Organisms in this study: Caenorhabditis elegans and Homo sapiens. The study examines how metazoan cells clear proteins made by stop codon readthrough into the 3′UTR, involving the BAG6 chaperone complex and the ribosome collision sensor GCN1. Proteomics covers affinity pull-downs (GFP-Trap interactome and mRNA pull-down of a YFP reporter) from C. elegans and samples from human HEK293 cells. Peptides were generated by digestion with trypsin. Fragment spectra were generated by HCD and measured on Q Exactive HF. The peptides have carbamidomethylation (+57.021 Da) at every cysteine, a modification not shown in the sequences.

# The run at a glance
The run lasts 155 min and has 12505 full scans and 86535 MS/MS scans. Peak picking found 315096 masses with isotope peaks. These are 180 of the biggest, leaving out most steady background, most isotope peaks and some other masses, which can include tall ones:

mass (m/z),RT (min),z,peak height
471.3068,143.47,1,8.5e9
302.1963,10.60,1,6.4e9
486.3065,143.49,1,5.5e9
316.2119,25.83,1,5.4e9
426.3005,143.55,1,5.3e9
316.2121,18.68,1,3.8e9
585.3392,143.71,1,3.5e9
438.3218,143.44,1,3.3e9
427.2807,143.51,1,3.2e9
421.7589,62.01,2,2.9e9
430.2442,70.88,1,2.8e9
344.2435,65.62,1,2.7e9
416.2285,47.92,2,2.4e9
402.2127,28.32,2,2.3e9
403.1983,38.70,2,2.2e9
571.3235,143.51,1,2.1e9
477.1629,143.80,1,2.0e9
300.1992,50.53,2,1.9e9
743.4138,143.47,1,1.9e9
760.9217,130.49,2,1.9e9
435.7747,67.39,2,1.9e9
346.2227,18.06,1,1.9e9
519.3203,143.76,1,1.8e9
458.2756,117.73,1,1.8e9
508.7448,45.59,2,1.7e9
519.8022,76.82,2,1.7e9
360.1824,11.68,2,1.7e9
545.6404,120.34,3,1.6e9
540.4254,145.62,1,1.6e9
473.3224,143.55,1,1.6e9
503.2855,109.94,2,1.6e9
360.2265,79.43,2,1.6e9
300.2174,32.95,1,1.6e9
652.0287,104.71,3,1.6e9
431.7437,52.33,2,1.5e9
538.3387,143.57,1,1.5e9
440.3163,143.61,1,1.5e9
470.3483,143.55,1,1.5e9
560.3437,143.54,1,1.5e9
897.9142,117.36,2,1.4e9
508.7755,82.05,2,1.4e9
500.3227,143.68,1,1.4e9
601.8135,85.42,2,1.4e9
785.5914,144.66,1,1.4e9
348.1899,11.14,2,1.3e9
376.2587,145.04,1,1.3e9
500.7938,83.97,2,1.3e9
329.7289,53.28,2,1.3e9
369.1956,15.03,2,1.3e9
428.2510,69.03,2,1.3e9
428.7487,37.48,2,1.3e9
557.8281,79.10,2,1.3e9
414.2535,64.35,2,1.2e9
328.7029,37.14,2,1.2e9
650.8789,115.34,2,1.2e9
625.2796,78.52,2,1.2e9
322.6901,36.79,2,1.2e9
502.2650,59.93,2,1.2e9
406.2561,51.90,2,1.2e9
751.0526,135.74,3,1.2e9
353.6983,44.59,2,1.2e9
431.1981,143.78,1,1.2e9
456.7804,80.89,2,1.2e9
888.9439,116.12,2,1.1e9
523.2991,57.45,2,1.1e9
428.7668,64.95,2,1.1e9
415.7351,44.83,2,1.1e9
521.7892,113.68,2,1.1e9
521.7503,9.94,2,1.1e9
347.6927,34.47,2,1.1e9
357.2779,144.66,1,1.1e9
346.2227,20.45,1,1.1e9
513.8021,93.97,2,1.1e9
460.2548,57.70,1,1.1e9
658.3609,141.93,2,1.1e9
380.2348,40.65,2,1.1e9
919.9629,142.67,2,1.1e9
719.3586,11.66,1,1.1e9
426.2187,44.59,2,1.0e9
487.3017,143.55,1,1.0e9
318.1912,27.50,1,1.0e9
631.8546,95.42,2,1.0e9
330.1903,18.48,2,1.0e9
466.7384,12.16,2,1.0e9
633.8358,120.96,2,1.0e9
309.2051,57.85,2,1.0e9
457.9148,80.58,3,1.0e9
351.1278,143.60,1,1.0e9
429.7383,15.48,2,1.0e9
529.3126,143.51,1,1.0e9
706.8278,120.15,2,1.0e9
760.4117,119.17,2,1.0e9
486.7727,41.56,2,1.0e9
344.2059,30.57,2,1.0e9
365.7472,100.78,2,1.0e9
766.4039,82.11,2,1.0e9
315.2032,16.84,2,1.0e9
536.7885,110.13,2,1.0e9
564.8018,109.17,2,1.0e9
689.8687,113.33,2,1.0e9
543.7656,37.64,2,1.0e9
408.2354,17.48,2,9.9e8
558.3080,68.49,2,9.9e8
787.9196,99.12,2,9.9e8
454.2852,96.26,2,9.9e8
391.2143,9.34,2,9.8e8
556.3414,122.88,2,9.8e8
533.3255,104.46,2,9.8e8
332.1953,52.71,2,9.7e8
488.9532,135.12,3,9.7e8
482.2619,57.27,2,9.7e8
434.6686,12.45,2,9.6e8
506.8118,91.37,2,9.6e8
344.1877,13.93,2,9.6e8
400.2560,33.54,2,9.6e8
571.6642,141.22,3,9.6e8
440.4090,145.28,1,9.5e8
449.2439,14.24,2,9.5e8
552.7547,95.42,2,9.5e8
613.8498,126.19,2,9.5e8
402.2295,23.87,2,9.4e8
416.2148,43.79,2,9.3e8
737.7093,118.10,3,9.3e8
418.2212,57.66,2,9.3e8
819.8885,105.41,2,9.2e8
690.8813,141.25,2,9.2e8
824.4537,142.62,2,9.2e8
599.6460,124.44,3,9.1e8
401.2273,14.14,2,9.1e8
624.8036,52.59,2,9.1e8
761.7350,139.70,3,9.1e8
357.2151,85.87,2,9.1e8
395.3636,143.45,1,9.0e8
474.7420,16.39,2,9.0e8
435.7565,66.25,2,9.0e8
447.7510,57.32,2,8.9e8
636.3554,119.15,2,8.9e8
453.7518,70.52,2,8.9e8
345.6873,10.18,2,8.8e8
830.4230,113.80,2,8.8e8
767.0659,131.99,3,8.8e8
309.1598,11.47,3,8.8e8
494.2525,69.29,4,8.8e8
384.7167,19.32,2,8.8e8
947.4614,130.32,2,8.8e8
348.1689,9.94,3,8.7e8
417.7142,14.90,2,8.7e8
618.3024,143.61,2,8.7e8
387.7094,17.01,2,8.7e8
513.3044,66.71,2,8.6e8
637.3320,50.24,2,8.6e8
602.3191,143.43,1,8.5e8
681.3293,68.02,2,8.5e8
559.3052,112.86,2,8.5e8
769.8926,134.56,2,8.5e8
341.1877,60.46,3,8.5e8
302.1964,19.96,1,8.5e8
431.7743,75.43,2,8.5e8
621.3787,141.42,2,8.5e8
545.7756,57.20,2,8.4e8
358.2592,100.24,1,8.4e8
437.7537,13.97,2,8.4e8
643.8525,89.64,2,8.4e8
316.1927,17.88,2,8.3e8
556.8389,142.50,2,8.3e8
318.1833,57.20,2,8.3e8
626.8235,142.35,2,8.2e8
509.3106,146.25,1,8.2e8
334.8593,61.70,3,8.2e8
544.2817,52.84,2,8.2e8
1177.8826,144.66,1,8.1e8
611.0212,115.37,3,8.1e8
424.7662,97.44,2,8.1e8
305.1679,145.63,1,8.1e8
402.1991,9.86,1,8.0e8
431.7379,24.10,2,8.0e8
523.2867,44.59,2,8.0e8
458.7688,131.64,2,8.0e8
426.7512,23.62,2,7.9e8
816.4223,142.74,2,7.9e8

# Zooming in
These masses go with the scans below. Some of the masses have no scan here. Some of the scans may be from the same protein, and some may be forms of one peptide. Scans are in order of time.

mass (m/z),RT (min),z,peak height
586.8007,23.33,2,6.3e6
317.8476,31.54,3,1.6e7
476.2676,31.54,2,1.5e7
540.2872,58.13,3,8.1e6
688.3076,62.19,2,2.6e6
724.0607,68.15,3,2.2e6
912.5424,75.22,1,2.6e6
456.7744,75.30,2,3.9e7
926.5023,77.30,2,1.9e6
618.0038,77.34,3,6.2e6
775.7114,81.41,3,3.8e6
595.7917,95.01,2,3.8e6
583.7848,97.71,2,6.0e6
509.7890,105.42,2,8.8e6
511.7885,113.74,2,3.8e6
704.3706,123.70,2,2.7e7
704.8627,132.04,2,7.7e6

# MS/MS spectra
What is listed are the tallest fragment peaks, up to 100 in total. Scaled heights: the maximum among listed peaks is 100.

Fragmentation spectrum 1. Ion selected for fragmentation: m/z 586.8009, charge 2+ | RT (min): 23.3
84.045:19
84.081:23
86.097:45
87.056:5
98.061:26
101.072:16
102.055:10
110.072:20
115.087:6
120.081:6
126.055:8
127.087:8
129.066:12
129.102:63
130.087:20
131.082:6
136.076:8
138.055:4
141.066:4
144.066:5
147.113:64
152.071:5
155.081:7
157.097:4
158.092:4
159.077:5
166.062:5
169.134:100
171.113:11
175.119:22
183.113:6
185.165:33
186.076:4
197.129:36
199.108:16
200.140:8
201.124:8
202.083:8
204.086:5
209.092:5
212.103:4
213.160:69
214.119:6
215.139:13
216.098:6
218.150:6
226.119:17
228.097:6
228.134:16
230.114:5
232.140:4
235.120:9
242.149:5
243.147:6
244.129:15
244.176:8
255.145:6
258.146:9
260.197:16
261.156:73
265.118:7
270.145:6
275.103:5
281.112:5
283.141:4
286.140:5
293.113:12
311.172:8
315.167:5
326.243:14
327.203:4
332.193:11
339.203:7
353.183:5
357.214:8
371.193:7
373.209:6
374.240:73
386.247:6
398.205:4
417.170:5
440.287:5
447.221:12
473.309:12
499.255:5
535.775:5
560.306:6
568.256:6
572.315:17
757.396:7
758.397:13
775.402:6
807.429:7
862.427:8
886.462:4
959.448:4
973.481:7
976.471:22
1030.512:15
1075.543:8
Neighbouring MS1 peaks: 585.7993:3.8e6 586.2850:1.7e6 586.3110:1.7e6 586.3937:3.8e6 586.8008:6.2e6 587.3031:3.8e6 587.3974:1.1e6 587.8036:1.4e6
Peak assignments:
* 169.134 = a(2)
* 147.113 = y(1)
* 129.102 = y(1)-H2O
* 86.097 = imm(L/I)
* 197.129 = b(2)
* 84.081 = imm(K-NH3)
* 976.471 = y(9)
* 130.087 = y(1)-NH3
* 84.045 = imm(Q-NH3)
* 101.072 = imm(Q)
* 447.221 = y(4)
* 332.193 = y(3)
* 311.172 = b(3)
* 201.124 = y(2)-NH3
* 862.427 = y(8)
* 200.140 = y(2)-H2O
* 1075.543 = y(10)
* 218.150 = y(2)
* 775.402 = y(7)
* 560.306 = y(5)
* 315.167 = y(3)-NH3
* 87.056 = imm(N)
* 959.448 = y(9)-NH3
* 398.205 = b(4)
Suggested sequence: PVNSSQIDNAK
Probability: 99%

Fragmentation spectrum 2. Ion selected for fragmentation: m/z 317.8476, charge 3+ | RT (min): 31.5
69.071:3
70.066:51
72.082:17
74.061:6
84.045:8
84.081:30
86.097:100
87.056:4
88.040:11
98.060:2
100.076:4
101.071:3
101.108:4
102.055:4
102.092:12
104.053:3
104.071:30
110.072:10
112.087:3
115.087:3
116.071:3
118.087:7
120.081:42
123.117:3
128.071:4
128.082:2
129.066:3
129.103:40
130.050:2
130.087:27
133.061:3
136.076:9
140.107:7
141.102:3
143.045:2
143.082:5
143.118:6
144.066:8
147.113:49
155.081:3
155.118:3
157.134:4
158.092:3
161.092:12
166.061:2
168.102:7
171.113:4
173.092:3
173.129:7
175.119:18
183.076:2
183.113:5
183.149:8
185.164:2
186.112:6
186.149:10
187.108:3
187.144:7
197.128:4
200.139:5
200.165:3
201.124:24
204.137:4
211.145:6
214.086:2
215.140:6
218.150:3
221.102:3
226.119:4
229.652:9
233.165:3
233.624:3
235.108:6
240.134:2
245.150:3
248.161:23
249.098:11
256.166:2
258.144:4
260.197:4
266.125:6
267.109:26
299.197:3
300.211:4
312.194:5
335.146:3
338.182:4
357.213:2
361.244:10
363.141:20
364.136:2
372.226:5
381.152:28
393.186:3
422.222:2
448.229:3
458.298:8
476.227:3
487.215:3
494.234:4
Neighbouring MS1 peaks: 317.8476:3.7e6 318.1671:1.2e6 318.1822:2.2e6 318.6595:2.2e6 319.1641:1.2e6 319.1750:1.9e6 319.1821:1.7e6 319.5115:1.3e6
Peak assignments:
* 86.097 = imm(L/I)
* 70.066 = imm(P)
* 147.113 = y(1)
* 129.103 = y(1)-H2O
* 84.081 = imm(K-NH3)
* 381.152 = b(3)
* 130.087 = y(1)-NH3
* 267.109 = b(2)
* 248.161 = y(2)
* 363.141 = b(3)-H2O
* 249.098 = b(2)-H2O
* 361.244 = y(3)
* 110.072 = imm(H)
* 229.652 = y(4)²⁺
* 84.045 = imm(E-H2O)
* 458.298 = y(4)
* 183.149 = int LP-CO
* 187.144 = int LT-CO
* 74.061 = y(1)²⁺
* 211.145 = int LP
* 215.140 = int LT
* 312.194 = int PLT
* 87.056 = imm(N)
* 494.234 = b(4)
* 197.128 = int LT-H2O
* 102.055 = a(1)
* 101.108 = imm(K)
* 116.071 = y(2)-NH3²⁺
* 476.227 = b(4)-H2O
Suggested sequence: EHNLPLTK
Probability: 99%

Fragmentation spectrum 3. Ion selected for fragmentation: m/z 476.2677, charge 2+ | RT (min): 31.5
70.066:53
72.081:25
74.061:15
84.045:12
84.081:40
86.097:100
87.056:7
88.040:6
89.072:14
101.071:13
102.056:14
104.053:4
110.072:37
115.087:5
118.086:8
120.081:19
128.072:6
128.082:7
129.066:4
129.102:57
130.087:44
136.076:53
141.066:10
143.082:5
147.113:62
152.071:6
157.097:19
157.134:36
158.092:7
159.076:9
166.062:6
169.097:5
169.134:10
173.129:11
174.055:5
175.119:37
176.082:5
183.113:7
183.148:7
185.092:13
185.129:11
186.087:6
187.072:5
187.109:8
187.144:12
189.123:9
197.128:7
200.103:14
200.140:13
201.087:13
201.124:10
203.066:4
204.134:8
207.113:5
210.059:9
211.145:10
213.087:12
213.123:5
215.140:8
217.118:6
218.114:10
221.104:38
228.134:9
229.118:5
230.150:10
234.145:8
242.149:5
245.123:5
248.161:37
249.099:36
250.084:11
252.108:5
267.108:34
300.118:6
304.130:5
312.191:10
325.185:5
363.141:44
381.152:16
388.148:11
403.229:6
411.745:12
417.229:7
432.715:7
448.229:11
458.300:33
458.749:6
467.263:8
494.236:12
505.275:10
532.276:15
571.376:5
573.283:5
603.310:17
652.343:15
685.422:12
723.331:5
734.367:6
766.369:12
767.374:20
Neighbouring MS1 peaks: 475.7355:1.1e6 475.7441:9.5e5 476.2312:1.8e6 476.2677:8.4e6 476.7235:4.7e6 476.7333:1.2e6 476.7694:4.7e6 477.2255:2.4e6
Same neutral mass as scan 2, in a different charge state and at about the same time. Recurring here: scan 2's b(2), b(3), b(4), y(1), y(2) and y(4).
Peak assignments:
* 86.097 = imm(L/I)
* 147.113 = y(1)
* 129.102 = y(1)-H2O
* 70.066 = imm(P)
* 130.087 = y(1)-NH3
* 363.141 = b(3)-H2O
* 84.081 = imm(K-NH3)
* 110.072 = imm(H)
* 248.161 = y(2)
* 249.099 = b(2)-H2O
* 267.108 = b(2)
* 458.300 = y(4)
* 381.152 = b(3)
* 74.061 = imm(T)
* 102.056 = a(1)
* 685.422 = y(6)
* 494.236 = b(4)
* 411.745 = y(7)²⁺
* 84.045 = imm(E-H2O)
* 230.150 = y(2)-H2O
* 312.191 = int PLT
* 467.263 = p-H2O²⁺
* 87.056 = imm(N)
* 403.229 = y(7)-NH3²⁺
* 571.376 = y(5)
* 325.185 = int NLP
* 573.283 = b(5)-H2O
Suggested sequence: EHNLPLTK
Probability: 99%

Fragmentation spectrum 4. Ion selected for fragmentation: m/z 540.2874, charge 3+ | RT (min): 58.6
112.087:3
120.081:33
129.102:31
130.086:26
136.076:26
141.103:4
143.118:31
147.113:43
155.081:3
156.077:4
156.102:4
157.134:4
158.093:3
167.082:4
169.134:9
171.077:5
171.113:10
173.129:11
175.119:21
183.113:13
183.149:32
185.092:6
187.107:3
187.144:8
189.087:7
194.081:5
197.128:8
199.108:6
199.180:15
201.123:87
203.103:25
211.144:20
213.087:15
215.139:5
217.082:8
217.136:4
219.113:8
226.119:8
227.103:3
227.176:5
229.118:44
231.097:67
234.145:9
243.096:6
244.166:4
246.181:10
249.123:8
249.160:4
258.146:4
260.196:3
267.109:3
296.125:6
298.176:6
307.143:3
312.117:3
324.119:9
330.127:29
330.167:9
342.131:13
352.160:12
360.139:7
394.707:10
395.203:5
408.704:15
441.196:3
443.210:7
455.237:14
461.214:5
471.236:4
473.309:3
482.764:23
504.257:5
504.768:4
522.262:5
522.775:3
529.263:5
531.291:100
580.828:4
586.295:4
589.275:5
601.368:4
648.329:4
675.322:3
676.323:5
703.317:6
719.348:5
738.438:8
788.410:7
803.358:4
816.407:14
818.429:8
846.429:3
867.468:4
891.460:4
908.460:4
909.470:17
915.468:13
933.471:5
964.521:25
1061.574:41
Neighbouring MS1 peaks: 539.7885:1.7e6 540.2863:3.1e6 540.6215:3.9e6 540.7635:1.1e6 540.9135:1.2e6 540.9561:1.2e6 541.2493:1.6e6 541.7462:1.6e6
Peak assignments:
* 531.291 = y(9)²⁺
* 201.123 = a(2)
* 229.118 = b(2)
* 147.113 = y(1)
* 1061.574 = y(9)
* 129.102 = y(1)-H2O
* 130.086 = y(1)-NH3
* 964.521 = y(8)
* 482.764 = y(8)²⁺
* 342.131 = int ETE-H2O
* 246.181 = y(2)
* 330.167 = b(3)
* 360.139 = int ETE
* 703.317 = int PPEHQN
* 461.214 = int PPEH
* 719.348 = int PEHQNL
* 589.275 = int PPEHQ
* 867.468 = y(7)
* 601.368 = y(5)
* 580.828 = y(10)²⁺
* 522.775 = y(9)-NH3²⁺
* 473.309 = y(4)
* 441.196 = b(4)-H2O
Suggested sequence: VETEVPPEHQNLVK
Probability: 99%

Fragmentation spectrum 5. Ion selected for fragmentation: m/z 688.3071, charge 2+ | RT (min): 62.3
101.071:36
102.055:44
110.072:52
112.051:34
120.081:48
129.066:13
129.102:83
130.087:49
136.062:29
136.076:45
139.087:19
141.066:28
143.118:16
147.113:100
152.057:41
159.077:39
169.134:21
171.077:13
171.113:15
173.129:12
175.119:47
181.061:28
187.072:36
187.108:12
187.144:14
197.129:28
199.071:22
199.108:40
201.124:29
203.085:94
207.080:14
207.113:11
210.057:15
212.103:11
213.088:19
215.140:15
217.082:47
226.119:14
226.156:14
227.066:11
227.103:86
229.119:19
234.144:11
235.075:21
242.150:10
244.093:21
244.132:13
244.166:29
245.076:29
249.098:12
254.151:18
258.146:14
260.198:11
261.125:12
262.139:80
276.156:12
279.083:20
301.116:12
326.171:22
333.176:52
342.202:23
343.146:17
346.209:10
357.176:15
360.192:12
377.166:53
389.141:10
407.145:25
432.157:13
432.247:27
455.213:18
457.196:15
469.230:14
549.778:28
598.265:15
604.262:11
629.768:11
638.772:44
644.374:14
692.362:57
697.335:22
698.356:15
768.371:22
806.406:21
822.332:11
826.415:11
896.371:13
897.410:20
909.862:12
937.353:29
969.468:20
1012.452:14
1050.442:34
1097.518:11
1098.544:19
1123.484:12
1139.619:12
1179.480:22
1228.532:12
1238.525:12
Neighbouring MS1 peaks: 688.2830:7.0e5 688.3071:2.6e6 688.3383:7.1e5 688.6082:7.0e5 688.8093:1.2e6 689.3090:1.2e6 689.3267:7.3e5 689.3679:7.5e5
Peak assignments:
* 147.113 = y(1)
* 129.102 = y(1)-H2O
* 692.362 = y(6)
* 333.176 = y(3)
* 130.087 = y(1)-NH3
* 136.076 = imm(Y)
* 102.055 = imm(E)
* 101.071 = imm(Q)
* 432.247 = y(4)
* 407.145 = b(3)
* 806.406 = y(7)
* 969.468 = y(8)
* 279.083 = b(2)
* 343.146 = b(3)-CH4SO
* 258.146 = y(2)-H2O
* 276.156 = y(2)
* 1097.518 = y(9)
Suggested sequence: M[+15.9949]MQYNPYVGEK
Probability: 80%
Runners-up: MM[+15.9949]QYNPYVGEK (prob. 20%)
Localization is not certain.

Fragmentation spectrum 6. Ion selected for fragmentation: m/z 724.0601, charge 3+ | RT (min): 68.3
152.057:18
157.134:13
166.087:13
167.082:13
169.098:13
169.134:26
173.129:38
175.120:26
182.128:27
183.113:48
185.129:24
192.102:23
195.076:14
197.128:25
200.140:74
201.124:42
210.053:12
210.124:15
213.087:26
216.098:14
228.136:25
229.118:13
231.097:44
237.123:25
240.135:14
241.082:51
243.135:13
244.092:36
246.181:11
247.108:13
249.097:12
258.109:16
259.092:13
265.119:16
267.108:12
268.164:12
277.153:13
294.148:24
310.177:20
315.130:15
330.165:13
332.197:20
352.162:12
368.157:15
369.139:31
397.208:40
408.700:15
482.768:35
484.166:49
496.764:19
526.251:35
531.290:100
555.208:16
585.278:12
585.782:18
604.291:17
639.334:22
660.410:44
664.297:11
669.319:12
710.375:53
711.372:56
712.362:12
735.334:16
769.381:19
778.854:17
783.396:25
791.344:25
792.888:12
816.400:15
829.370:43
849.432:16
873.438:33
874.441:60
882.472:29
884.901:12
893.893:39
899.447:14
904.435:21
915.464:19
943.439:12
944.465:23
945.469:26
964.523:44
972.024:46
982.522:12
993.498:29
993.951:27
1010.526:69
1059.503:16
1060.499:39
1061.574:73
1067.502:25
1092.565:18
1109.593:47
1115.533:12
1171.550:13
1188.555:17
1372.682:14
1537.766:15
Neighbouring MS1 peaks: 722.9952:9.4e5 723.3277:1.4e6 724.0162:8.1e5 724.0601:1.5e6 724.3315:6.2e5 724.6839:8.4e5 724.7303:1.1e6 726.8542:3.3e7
Compared with scan 4, the neutral mass is about 551.32 Da heavier. Recurring here: scan 4's y(2), y(8), y(8)²⁺, y(9) and y(9)²⁺.
Peak assignments:
* 531.290 = y(9)²⁺
* 200.140 = a(2)
* 1061.574 = y(9)
* 1010.526 = b(9)
* 1109.593 = b(10)
* 972.024 = y(17)²⁺
* 964.523 = y(8)
* 482.768 = y(8)²⁺
* 993.498 = b(9)-NH3
* 228.136 = b(2)
* 496.764 = b(9)-H2O²⁺
* 1092.565 = b(10)-NH3
* 849.432 = b(15)²⁺
* 210.124 = b(2)-H2O
* 330.165 = int VET
* 268.164 = int VPA
* 246.181 = y(2)
Suggested sequence: QVPARVETEVPPEHQNLVK
Probability: 90%
Looks chimeric with: EEQDAYAIESYK (2+), giving b(2) 259.092, y(2) 310.177, y(3) 397.208, y(4) 526.251, y(5) 639.334, y(6) 710.375, y(7) 873.438, y(9) 1059.503

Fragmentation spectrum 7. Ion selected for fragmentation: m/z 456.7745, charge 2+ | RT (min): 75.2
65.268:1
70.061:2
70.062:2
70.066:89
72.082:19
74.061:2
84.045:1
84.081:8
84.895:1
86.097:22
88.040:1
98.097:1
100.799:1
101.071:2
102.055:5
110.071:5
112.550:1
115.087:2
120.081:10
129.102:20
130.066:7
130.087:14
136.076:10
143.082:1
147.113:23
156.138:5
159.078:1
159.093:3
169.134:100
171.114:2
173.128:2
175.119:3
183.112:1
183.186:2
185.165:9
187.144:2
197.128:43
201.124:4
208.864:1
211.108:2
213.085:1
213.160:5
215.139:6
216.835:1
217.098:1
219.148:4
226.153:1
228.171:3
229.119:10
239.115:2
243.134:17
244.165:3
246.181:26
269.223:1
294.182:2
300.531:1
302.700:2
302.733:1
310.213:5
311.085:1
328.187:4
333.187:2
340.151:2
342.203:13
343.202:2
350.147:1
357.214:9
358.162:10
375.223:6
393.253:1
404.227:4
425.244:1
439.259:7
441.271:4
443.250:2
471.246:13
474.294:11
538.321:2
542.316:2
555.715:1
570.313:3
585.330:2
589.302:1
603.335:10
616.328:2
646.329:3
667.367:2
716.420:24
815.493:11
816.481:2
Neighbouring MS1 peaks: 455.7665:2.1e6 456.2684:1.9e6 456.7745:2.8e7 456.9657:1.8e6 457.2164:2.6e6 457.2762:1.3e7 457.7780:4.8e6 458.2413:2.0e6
Peak assignments:
* 169.134 = a(2)
* 70.066 = imm(P)
* 197.128 = b(2)
* 246.181 = y(2)
* 716.420 = y(6)
* 147.113 = y(1)
* 86.097 = imm(L/I)
* 129.102 = y(1)-H2O
* 72.082 = imm(V)
* 243.134 = int IE
* 130.087 = y(1)-NH3
* 342.203 = int VIE
* 471.246 = int IEVE
* 474.294 = y(4)
* 815.493 = y(7)
* 229.119 = int EV
* 603.335 = y(5)
* 358.162 = int EVE
* 185.165 = int VI-CO
* 357.214 = y(3)-H2O
* 84.081 = imm(K-NH3)
* 439.259 = b(4)
* 375.223 = y(3)
* 215.139 = int IE-CO
* 102.055 = imm(E)
* 213.160 = int VI
* 310.213 = b(3)
* 328.187 = int VEV
* 201.124 = int EV-CO
* 441.271 = int VIEV
* 228.171 = y(2)-H2O
* 538.321 = b(5)
* 211.108 = int EV-H2O
* 340.151 = int EVE-H2O
* 667.367 = b(6)
* 585.330 = y(5)-H2O
* 84.045 = imm(E-H2O)
Suggested sequence: PVIEVEVK
Probability: 90%

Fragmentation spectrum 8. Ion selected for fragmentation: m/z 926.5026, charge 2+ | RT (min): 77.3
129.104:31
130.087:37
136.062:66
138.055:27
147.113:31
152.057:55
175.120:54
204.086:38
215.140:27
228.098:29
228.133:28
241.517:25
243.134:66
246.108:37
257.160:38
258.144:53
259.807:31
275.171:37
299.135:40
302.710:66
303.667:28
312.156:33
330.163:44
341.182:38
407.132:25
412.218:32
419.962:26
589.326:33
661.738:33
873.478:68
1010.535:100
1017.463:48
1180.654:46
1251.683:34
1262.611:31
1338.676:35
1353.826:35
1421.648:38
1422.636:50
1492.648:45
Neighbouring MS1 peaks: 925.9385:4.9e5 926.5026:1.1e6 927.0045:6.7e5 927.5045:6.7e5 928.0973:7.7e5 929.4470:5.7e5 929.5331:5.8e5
Peak assignments:
* 1010.535 = y(10)
* 873.478 = y(9)
* 243.134 = b(2)
* 258.144 = y(2)-NH3
* 1180.654 = y(12)
* 330.163 = b(3)
* 257.160 = y(2)-H2O
* 130.087 = y(1)-NH3
* 275.171 = y(2)
* 1251.683 = y(13)
* 312.156 = b(3)-H2O
* 589.326 = y(5)
* 147.113 = y(1)
* 129.104 = y(1)-H2O
* 228.133 = int GAV
* 215.140 = a(2)
Suggested sequence: LESLASAAVHGGAVSQVQK
Probability: 99%

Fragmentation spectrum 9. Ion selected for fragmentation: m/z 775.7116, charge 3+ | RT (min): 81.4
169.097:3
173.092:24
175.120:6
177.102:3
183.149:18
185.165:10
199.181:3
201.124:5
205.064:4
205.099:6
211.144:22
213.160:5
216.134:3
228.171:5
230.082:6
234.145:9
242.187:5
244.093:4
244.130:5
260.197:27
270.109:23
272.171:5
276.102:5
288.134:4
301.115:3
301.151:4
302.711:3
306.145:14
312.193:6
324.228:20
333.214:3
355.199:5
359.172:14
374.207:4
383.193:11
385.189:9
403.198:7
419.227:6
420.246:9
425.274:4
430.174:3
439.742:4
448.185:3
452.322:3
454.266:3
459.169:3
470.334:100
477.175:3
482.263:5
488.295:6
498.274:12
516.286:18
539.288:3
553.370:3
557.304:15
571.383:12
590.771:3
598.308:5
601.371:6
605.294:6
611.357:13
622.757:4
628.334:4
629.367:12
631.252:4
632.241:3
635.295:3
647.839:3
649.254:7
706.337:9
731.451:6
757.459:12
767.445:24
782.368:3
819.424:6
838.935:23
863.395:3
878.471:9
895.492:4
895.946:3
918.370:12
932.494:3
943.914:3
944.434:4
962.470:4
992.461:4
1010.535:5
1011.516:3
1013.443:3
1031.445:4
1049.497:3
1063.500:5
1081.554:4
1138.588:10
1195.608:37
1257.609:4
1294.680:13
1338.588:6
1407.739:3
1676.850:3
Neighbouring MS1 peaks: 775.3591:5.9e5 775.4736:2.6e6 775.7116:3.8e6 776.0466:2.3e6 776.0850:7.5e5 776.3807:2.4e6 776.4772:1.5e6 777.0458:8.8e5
Peak assignments:
* 1195.608 = y(12)
* 173.092 = b(2)
* 767.445 = y(7)
* 838.935 = y(17)²⁺
* 270.109 = int PGD
* 557.304 = y(5)
* 1294.680 = y(13)
* 918.370 = b(10)
* 383.193 = int PGDL
* 1138.588 = y(11)
* 234.145 = y(2)
* 878.471 = y(8)-NH3
* 420.246 = y(4)
* 649.254 = b(7)
* 244.130 = b(3)
* 1010.535 = y(9)
* 598.308 = y(12)²⁺
* 276.102 = int AGM[+15.9949]
* 482.263 = int PGDLV
* 895.492 = y(8)
* 631.252 = b(7)-H2O
* 1031.445 = b(11)
* 244.093 = int GAD
* 944.434 = b(20)-H2O²⁺
* 1081.554 = y(10)
* 301.151 = b(4)
* 439.742 = y(8)-NH3²⁺
* 632.241 = b(7)-NH3
* 1013.443 = b(11)-H2O
* 430.174 = b(5)-H2O
* 1676.850 = y(17)
* 333.214 = y(3)
* 647.839 = y(13)²⁺
* 539.288 = y(5)-H2O
* 216.134 = a(3)
* 301.115 = int GGAD
* 448.185 = b(5)
* 895.946 = y(18)²⁺
Suggested sequence: TAAGM[+15.9949]SNPGDLVGGADQPIHSVSK
Probability: 99%

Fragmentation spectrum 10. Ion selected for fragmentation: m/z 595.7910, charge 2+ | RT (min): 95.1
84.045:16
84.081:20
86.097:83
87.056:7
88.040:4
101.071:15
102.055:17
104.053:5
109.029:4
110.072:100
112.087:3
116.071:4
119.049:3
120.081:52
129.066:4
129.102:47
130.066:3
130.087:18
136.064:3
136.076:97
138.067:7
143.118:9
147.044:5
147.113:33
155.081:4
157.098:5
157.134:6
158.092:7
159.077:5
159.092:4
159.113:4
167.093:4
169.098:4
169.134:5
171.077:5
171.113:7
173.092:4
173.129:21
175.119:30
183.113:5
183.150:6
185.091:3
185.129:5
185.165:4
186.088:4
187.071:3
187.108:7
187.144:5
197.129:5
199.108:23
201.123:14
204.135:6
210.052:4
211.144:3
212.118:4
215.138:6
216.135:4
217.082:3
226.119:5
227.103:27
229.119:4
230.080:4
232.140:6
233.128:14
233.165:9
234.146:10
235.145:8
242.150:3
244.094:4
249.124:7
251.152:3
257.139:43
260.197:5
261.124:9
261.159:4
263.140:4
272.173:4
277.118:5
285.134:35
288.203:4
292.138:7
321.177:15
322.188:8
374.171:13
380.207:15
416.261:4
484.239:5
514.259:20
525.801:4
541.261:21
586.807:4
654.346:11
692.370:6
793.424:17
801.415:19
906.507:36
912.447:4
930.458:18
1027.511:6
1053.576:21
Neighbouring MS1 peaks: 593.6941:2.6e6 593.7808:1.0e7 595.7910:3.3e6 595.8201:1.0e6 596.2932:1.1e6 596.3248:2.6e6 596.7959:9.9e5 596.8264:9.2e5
Peak assignments:
* 136.076 = imm(Y)
* 86.097 = imm(L/I)
* 120.081 = imm(F)
* 129.102 = y(1)-H2O
* 147.113 = y(1)
* 541.261 = y(5)
* 84.081 = imm(K-NH3)
* 514.259 = y(9)²⁺
* 801.415 = y(7)
* 130.087 = y(1)-NH3
* 930.458 = y(8)
* 102.055 = imm(E)
* 84.045 = imm(E-H2O)
* 321.177 = y(3)
* 233.128 = a(2)
* 374.171 = int PEF
* 654.346 = y(6)
* 234.146 = y(2)
* 261.124 = b(2)
* 1027.511 = y(9)
* 484.239 = y(4)
* 216.135 = y(2)-H2O
* 912.447 = y(8)-H2O
Suggested sequence: YPEFLGYSSK
Probability: 99%
Looks chimeric with: HFITFEQLR (2+), giving y(1) 175.119, b(2) 285.134, y(2) 288.203, y(3) 416.261, y(5) 692.370, y(6) 793.424, y(7) 906.507, y(8) 1053.576

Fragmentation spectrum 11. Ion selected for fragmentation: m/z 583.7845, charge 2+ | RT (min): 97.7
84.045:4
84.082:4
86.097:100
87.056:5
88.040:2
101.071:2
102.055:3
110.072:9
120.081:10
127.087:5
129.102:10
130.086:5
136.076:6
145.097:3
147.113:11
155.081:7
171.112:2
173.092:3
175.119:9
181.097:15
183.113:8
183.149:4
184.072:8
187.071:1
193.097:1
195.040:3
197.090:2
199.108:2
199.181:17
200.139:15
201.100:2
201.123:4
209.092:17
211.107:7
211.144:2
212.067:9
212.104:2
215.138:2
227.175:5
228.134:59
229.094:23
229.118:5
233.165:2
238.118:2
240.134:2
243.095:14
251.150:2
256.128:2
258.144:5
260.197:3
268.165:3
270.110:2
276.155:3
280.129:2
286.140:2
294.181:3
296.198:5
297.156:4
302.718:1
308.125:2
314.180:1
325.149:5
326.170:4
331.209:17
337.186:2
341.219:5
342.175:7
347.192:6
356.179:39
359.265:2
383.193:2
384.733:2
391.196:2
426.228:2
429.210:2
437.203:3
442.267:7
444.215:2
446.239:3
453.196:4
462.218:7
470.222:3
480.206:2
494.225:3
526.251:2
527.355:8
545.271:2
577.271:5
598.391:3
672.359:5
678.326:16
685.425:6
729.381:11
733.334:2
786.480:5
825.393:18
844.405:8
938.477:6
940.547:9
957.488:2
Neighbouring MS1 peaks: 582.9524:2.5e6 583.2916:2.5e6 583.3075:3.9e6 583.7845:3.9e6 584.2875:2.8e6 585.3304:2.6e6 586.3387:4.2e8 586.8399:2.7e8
Peak assignments:
* 86.097 = imm(L/I)
* 229.094 = b(2)
* 825.393 = y(7)
* 331.209 = y(3)
* 678.326 = y(6)
* 120.081 = imm(F)
* 212.067 = b(2)-NH3
* 175.119 = y(1)
* 342.175 = b(3)
* 938.477 = y(8)
* 577.271 = y(5)
* 87.056 = a(1)
* 325.149 = b(3)-NH3
* 446.239 = y(4)
* 88.040 = imm(D)
* 201.100 = a(2)
* 429.210 = y(4)-NH3
* 314.180 = a(3)
Suggested sequence: NNLFTMDGVR
Probability: 99%

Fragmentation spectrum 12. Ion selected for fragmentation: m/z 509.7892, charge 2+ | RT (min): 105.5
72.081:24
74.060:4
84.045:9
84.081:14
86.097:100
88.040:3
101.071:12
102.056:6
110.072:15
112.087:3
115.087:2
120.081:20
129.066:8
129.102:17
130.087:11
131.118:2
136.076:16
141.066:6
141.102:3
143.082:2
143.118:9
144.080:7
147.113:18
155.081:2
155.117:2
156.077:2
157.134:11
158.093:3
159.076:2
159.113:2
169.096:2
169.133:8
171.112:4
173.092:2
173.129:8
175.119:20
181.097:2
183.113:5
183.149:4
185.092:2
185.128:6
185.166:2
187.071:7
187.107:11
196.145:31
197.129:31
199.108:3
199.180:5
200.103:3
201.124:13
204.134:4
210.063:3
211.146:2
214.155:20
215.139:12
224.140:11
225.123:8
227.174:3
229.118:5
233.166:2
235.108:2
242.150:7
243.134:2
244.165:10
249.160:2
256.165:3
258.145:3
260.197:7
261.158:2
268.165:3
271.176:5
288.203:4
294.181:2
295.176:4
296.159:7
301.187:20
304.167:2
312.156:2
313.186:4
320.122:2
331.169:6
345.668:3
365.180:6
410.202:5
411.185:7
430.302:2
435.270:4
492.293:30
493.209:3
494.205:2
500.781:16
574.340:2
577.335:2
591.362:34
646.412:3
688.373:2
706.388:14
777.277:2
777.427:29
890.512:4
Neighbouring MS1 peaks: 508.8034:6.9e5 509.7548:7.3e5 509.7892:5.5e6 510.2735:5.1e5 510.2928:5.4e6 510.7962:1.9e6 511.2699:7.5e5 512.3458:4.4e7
Peak assignments:
* 86.097 = imm(L/I)
* 591.362 = y(5)
* 492.293 = y(4)
* 777.427 = y(7)
* 72.081 = imm(V)
* 214.155 = a(2)
* 120.081 = imm(F)
* 175.119 = y(1)
* 500.781 = p-H2O²⁺
* 706.388 = y(6)
* 101.071 = a(1)
* 224.140 = b(2)-H2O
* 157.134 = int LA-CO
* 84.045 = imm(Q-NH3)
* 225.123 = b(2)-NH3
* 187.071 = int AD
* 411.185 = b(4)-NH3
* 242.150 = b(2)
* 296.159 = b(3)-NH3
* 185.128 = int LA
* 271.176 = y(2)-NH3
* 410.202 = b(4)-H2O
* 313.186 = b(3)
* 288.203 = y(2)
* 295.176 = b(3)-H2O
* 435.270 = y(3)
* 890.512 = y(8)
* 112.087 = imm(R-NH3)
* 158.093 = y(1)-NH3
* 88.040 = imm(D)
* 159.076 = int AD-CO
* 261.158 = int FL
* 574.340 = y(5)-NH3
* 688.373 = y(6)-H2O
* 233.166 = int FL-CO
* 304.167 = int VGF
Suggested sequence: QLADVGFLR
Probability: 99%

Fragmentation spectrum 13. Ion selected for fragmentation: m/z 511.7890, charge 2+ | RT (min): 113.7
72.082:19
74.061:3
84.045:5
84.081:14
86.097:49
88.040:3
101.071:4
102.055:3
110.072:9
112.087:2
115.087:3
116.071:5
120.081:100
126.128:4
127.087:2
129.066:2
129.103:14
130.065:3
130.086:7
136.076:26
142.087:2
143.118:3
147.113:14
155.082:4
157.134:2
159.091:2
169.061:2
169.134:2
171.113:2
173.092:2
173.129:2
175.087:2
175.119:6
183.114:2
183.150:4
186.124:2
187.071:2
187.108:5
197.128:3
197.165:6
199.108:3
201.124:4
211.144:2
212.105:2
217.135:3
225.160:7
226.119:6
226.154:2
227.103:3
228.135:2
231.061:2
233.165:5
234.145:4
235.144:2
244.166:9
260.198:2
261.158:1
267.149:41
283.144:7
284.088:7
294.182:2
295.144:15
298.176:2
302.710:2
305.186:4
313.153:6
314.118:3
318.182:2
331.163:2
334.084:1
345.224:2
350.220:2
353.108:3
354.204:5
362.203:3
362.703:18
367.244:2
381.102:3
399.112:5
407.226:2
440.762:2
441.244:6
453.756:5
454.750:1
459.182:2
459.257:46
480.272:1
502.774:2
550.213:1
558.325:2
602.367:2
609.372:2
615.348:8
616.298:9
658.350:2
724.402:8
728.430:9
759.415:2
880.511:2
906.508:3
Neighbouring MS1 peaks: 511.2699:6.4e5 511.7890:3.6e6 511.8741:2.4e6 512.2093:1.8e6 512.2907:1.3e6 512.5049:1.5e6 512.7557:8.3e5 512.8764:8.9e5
Peak assignments:
* 120.081 = imm(F)
* 86.097 = imm(L/I)
* 459.257 = y(5)
* 267.149 = a(2)
* 72.082 = imm(V)
* 295.144 = b(2)
* 129.103 = y(1)-H2O
* 84.081 = imm(K-NH3)
* 147.113 = y(1)
* 728.430 = y(8)
* 615.348 = y(7)
* 130.086 = y(1)-NH3
* 226.119 = int PGA
* 313.153 = int PGAS
* 441.244 = y(5)-H2O
* 233.165 = int FL-CO
* 155.082 = int PG
* 234.145 = y(2)
* 101.071 = int GA-CO
* 305.186 = y(3)
* 143.118 = int LG-CO
* 362.203 = y(4)
* 197.128 = int VP
* 171.113 = int LG
* 558.325 = y(6)
* 127.087 = int PG-CO
* 129.066 = int GA
* 318.182 = int FLG
* 169.134 = int VP-CO
* 261.158 = int FL
Suggested sequence: FFLGVPGASK
Probability: 99%

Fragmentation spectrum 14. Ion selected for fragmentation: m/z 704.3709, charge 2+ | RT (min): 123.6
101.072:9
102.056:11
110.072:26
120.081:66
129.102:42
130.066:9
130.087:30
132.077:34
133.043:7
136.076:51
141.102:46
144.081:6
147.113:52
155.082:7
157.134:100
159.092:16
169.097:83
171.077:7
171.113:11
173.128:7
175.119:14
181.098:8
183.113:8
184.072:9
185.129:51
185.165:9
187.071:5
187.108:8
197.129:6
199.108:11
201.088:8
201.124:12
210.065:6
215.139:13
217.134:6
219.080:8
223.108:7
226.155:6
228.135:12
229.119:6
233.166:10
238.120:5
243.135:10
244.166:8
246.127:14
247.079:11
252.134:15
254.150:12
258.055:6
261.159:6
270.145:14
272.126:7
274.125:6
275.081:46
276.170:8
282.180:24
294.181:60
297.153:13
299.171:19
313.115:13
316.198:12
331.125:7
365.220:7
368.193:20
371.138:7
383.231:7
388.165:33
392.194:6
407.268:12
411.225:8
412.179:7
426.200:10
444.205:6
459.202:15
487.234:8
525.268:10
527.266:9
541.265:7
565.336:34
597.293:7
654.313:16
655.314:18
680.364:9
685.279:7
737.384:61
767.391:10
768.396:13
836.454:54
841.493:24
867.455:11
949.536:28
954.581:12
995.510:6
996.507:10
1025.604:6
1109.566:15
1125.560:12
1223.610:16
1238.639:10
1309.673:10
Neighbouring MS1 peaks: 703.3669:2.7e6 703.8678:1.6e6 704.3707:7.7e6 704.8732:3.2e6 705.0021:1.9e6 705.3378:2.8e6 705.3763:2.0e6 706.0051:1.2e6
Peak assignments:
* 157.134 = a(2)
* 120.081 = imm(F)
* 737.384 = y(7)
* 294.181 = y(2)
* 836.454 = y(8)
* 147.113 = y(1)
* 185.129 = b(2)
* 129.102 = y(1)-H2O
* 565.336 = y(5)
* 388.165 = int INC
* 130.087 = y(1)-NH3
* 949.536 = y(9)
* 299.171 = b(3)
* 1223.610 = y(11)
* 1109.566 = y(10)
* 459.202 = b(4)
* 407.268 = y(3)
* 680.364 = y(6)
* 487.234 = int NCLV
* 276.170 = y(2)-H2O
* 331.125 = int GDGT
* 272.126 = int VGD
* 133.043 = imm(C(cam))
Suggested sequence: AINCLVGDGTIFK
Probability: 99%

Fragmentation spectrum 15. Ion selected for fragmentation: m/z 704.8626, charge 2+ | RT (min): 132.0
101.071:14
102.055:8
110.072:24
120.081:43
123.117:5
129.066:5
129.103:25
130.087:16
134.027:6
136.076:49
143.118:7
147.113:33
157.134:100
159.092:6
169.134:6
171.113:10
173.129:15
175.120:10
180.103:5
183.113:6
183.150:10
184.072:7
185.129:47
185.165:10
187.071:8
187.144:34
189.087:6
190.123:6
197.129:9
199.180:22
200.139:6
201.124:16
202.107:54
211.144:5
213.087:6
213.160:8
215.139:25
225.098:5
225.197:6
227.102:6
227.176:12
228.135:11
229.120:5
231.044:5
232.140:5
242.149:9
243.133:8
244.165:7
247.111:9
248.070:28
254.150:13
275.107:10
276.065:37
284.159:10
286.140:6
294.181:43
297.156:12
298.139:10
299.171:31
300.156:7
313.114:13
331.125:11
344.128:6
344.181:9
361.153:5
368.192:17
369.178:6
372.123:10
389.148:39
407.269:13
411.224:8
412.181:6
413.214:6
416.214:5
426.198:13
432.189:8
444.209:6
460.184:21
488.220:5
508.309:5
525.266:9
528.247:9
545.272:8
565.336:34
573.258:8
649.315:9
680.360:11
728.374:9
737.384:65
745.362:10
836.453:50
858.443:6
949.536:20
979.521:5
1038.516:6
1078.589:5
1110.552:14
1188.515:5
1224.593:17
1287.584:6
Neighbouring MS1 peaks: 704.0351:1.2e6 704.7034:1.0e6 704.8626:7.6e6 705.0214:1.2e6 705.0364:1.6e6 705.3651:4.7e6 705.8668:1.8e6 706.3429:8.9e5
Compared with scan 14, the neutral mass is about 0.98 Da heavier. Recurring here: that scan's y(1), y(2), y(3), y(5), y(6), y(7), y(8) and y(9). Moved by the same mass: that scan's b(3) to 300.156, b(4) to 460.184, y(11) to 1224.593.
Peak assignments:
* 157.134 = a(2)
* 737.384 = y(7)
* 836.453 = y(8)
* 185.129 = b(2)
* 120.081 = imm(F)
* 294.181 = y(2)
* 389.148 = int IN[+0.9840]C
* 565.336 = y(5)
* 147.113 = y(1)
* 129.103 = y(1)-H2O
* 460.184 = b(4)
* 949.536 = y(9)
* 1224.593 = y(11)
* 130.087 = y(1)-NH3
* 407.269 = y(3)
* 331.125 = int GDGT
* 680.360 = y(6)
* 432.189 = a(4)
* 300.156 = b(3)
* 488.220 = int N[+0.9840]CLV
* 508.309 = y(4)
Suggested sequence: AIN[+0.9840]CLVGDGTIFK
Probability: 99%

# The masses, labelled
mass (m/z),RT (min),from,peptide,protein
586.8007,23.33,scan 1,PVNSSQIDNAK,C06B3.6
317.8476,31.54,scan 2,EHNLPLTK,sly-1
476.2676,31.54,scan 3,EHNLPLTK,sly-1
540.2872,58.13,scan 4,VETEVPPEHQNLVK,TLC domain-containing protein (Q9N5G9)
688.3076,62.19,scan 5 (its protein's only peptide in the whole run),M[+15.9949]MQYNPYVGEK (site uncertain),mrpl-32 (rests on one peptide)
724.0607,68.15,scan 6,QVPARVETEVPPEHQNLVK,TLC domain-containing protein (Q9N5G9)
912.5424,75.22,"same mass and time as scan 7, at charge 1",PVIEVEVK,Heat shock protein 70 (G5ECU5)
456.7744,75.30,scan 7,PVIEVEVK,Heat shock protein 70 (G5ECU5)
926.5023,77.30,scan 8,LESLASAAVHGGAVSQVQK,sly-1
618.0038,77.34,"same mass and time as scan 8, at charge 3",LESLASAAVHGGAVSQVQK,sly-1
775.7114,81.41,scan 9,TAAGM[+15.9949]SNPGDLVGGADQPIHSVSK,ergo-1
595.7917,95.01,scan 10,YPEFLGYSSK,C06B3.6
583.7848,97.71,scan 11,NNLFTMDGVR,sly-1
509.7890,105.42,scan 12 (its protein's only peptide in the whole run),QLADVGFLR,unc-97 (rests on one peptide)
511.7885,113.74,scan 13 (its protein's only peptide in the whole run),FFLGVPGASK,unc-16 (rests on one peptide)
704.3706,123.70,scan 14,AINCLVGDGTIFK,erp-44.1
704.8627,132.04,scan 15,AIN[+0.9840]CLVGDGTIFK,erp-44.1

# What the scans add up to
- Scans 1 and 10: 2 peptides of DUF3444 domain-containing protein (C06B3.6, Q17705). These scans cover residues 107-117 and 150-159 of its 220 residues.
- Scans 2, 3, 8 and 11: 3 peptides of Sec1 family domain-containing protein 1 (sly-1, Q20364). These scans cover residues 120-138, 232-241 and 533-540 of its 675 residues.
- Scans 4 and 6: 2 peptides of TLC domain-containing protein (CELE_K12H6.6, Q9N5G9). These scans cover residues 277-295 of its 309 residues.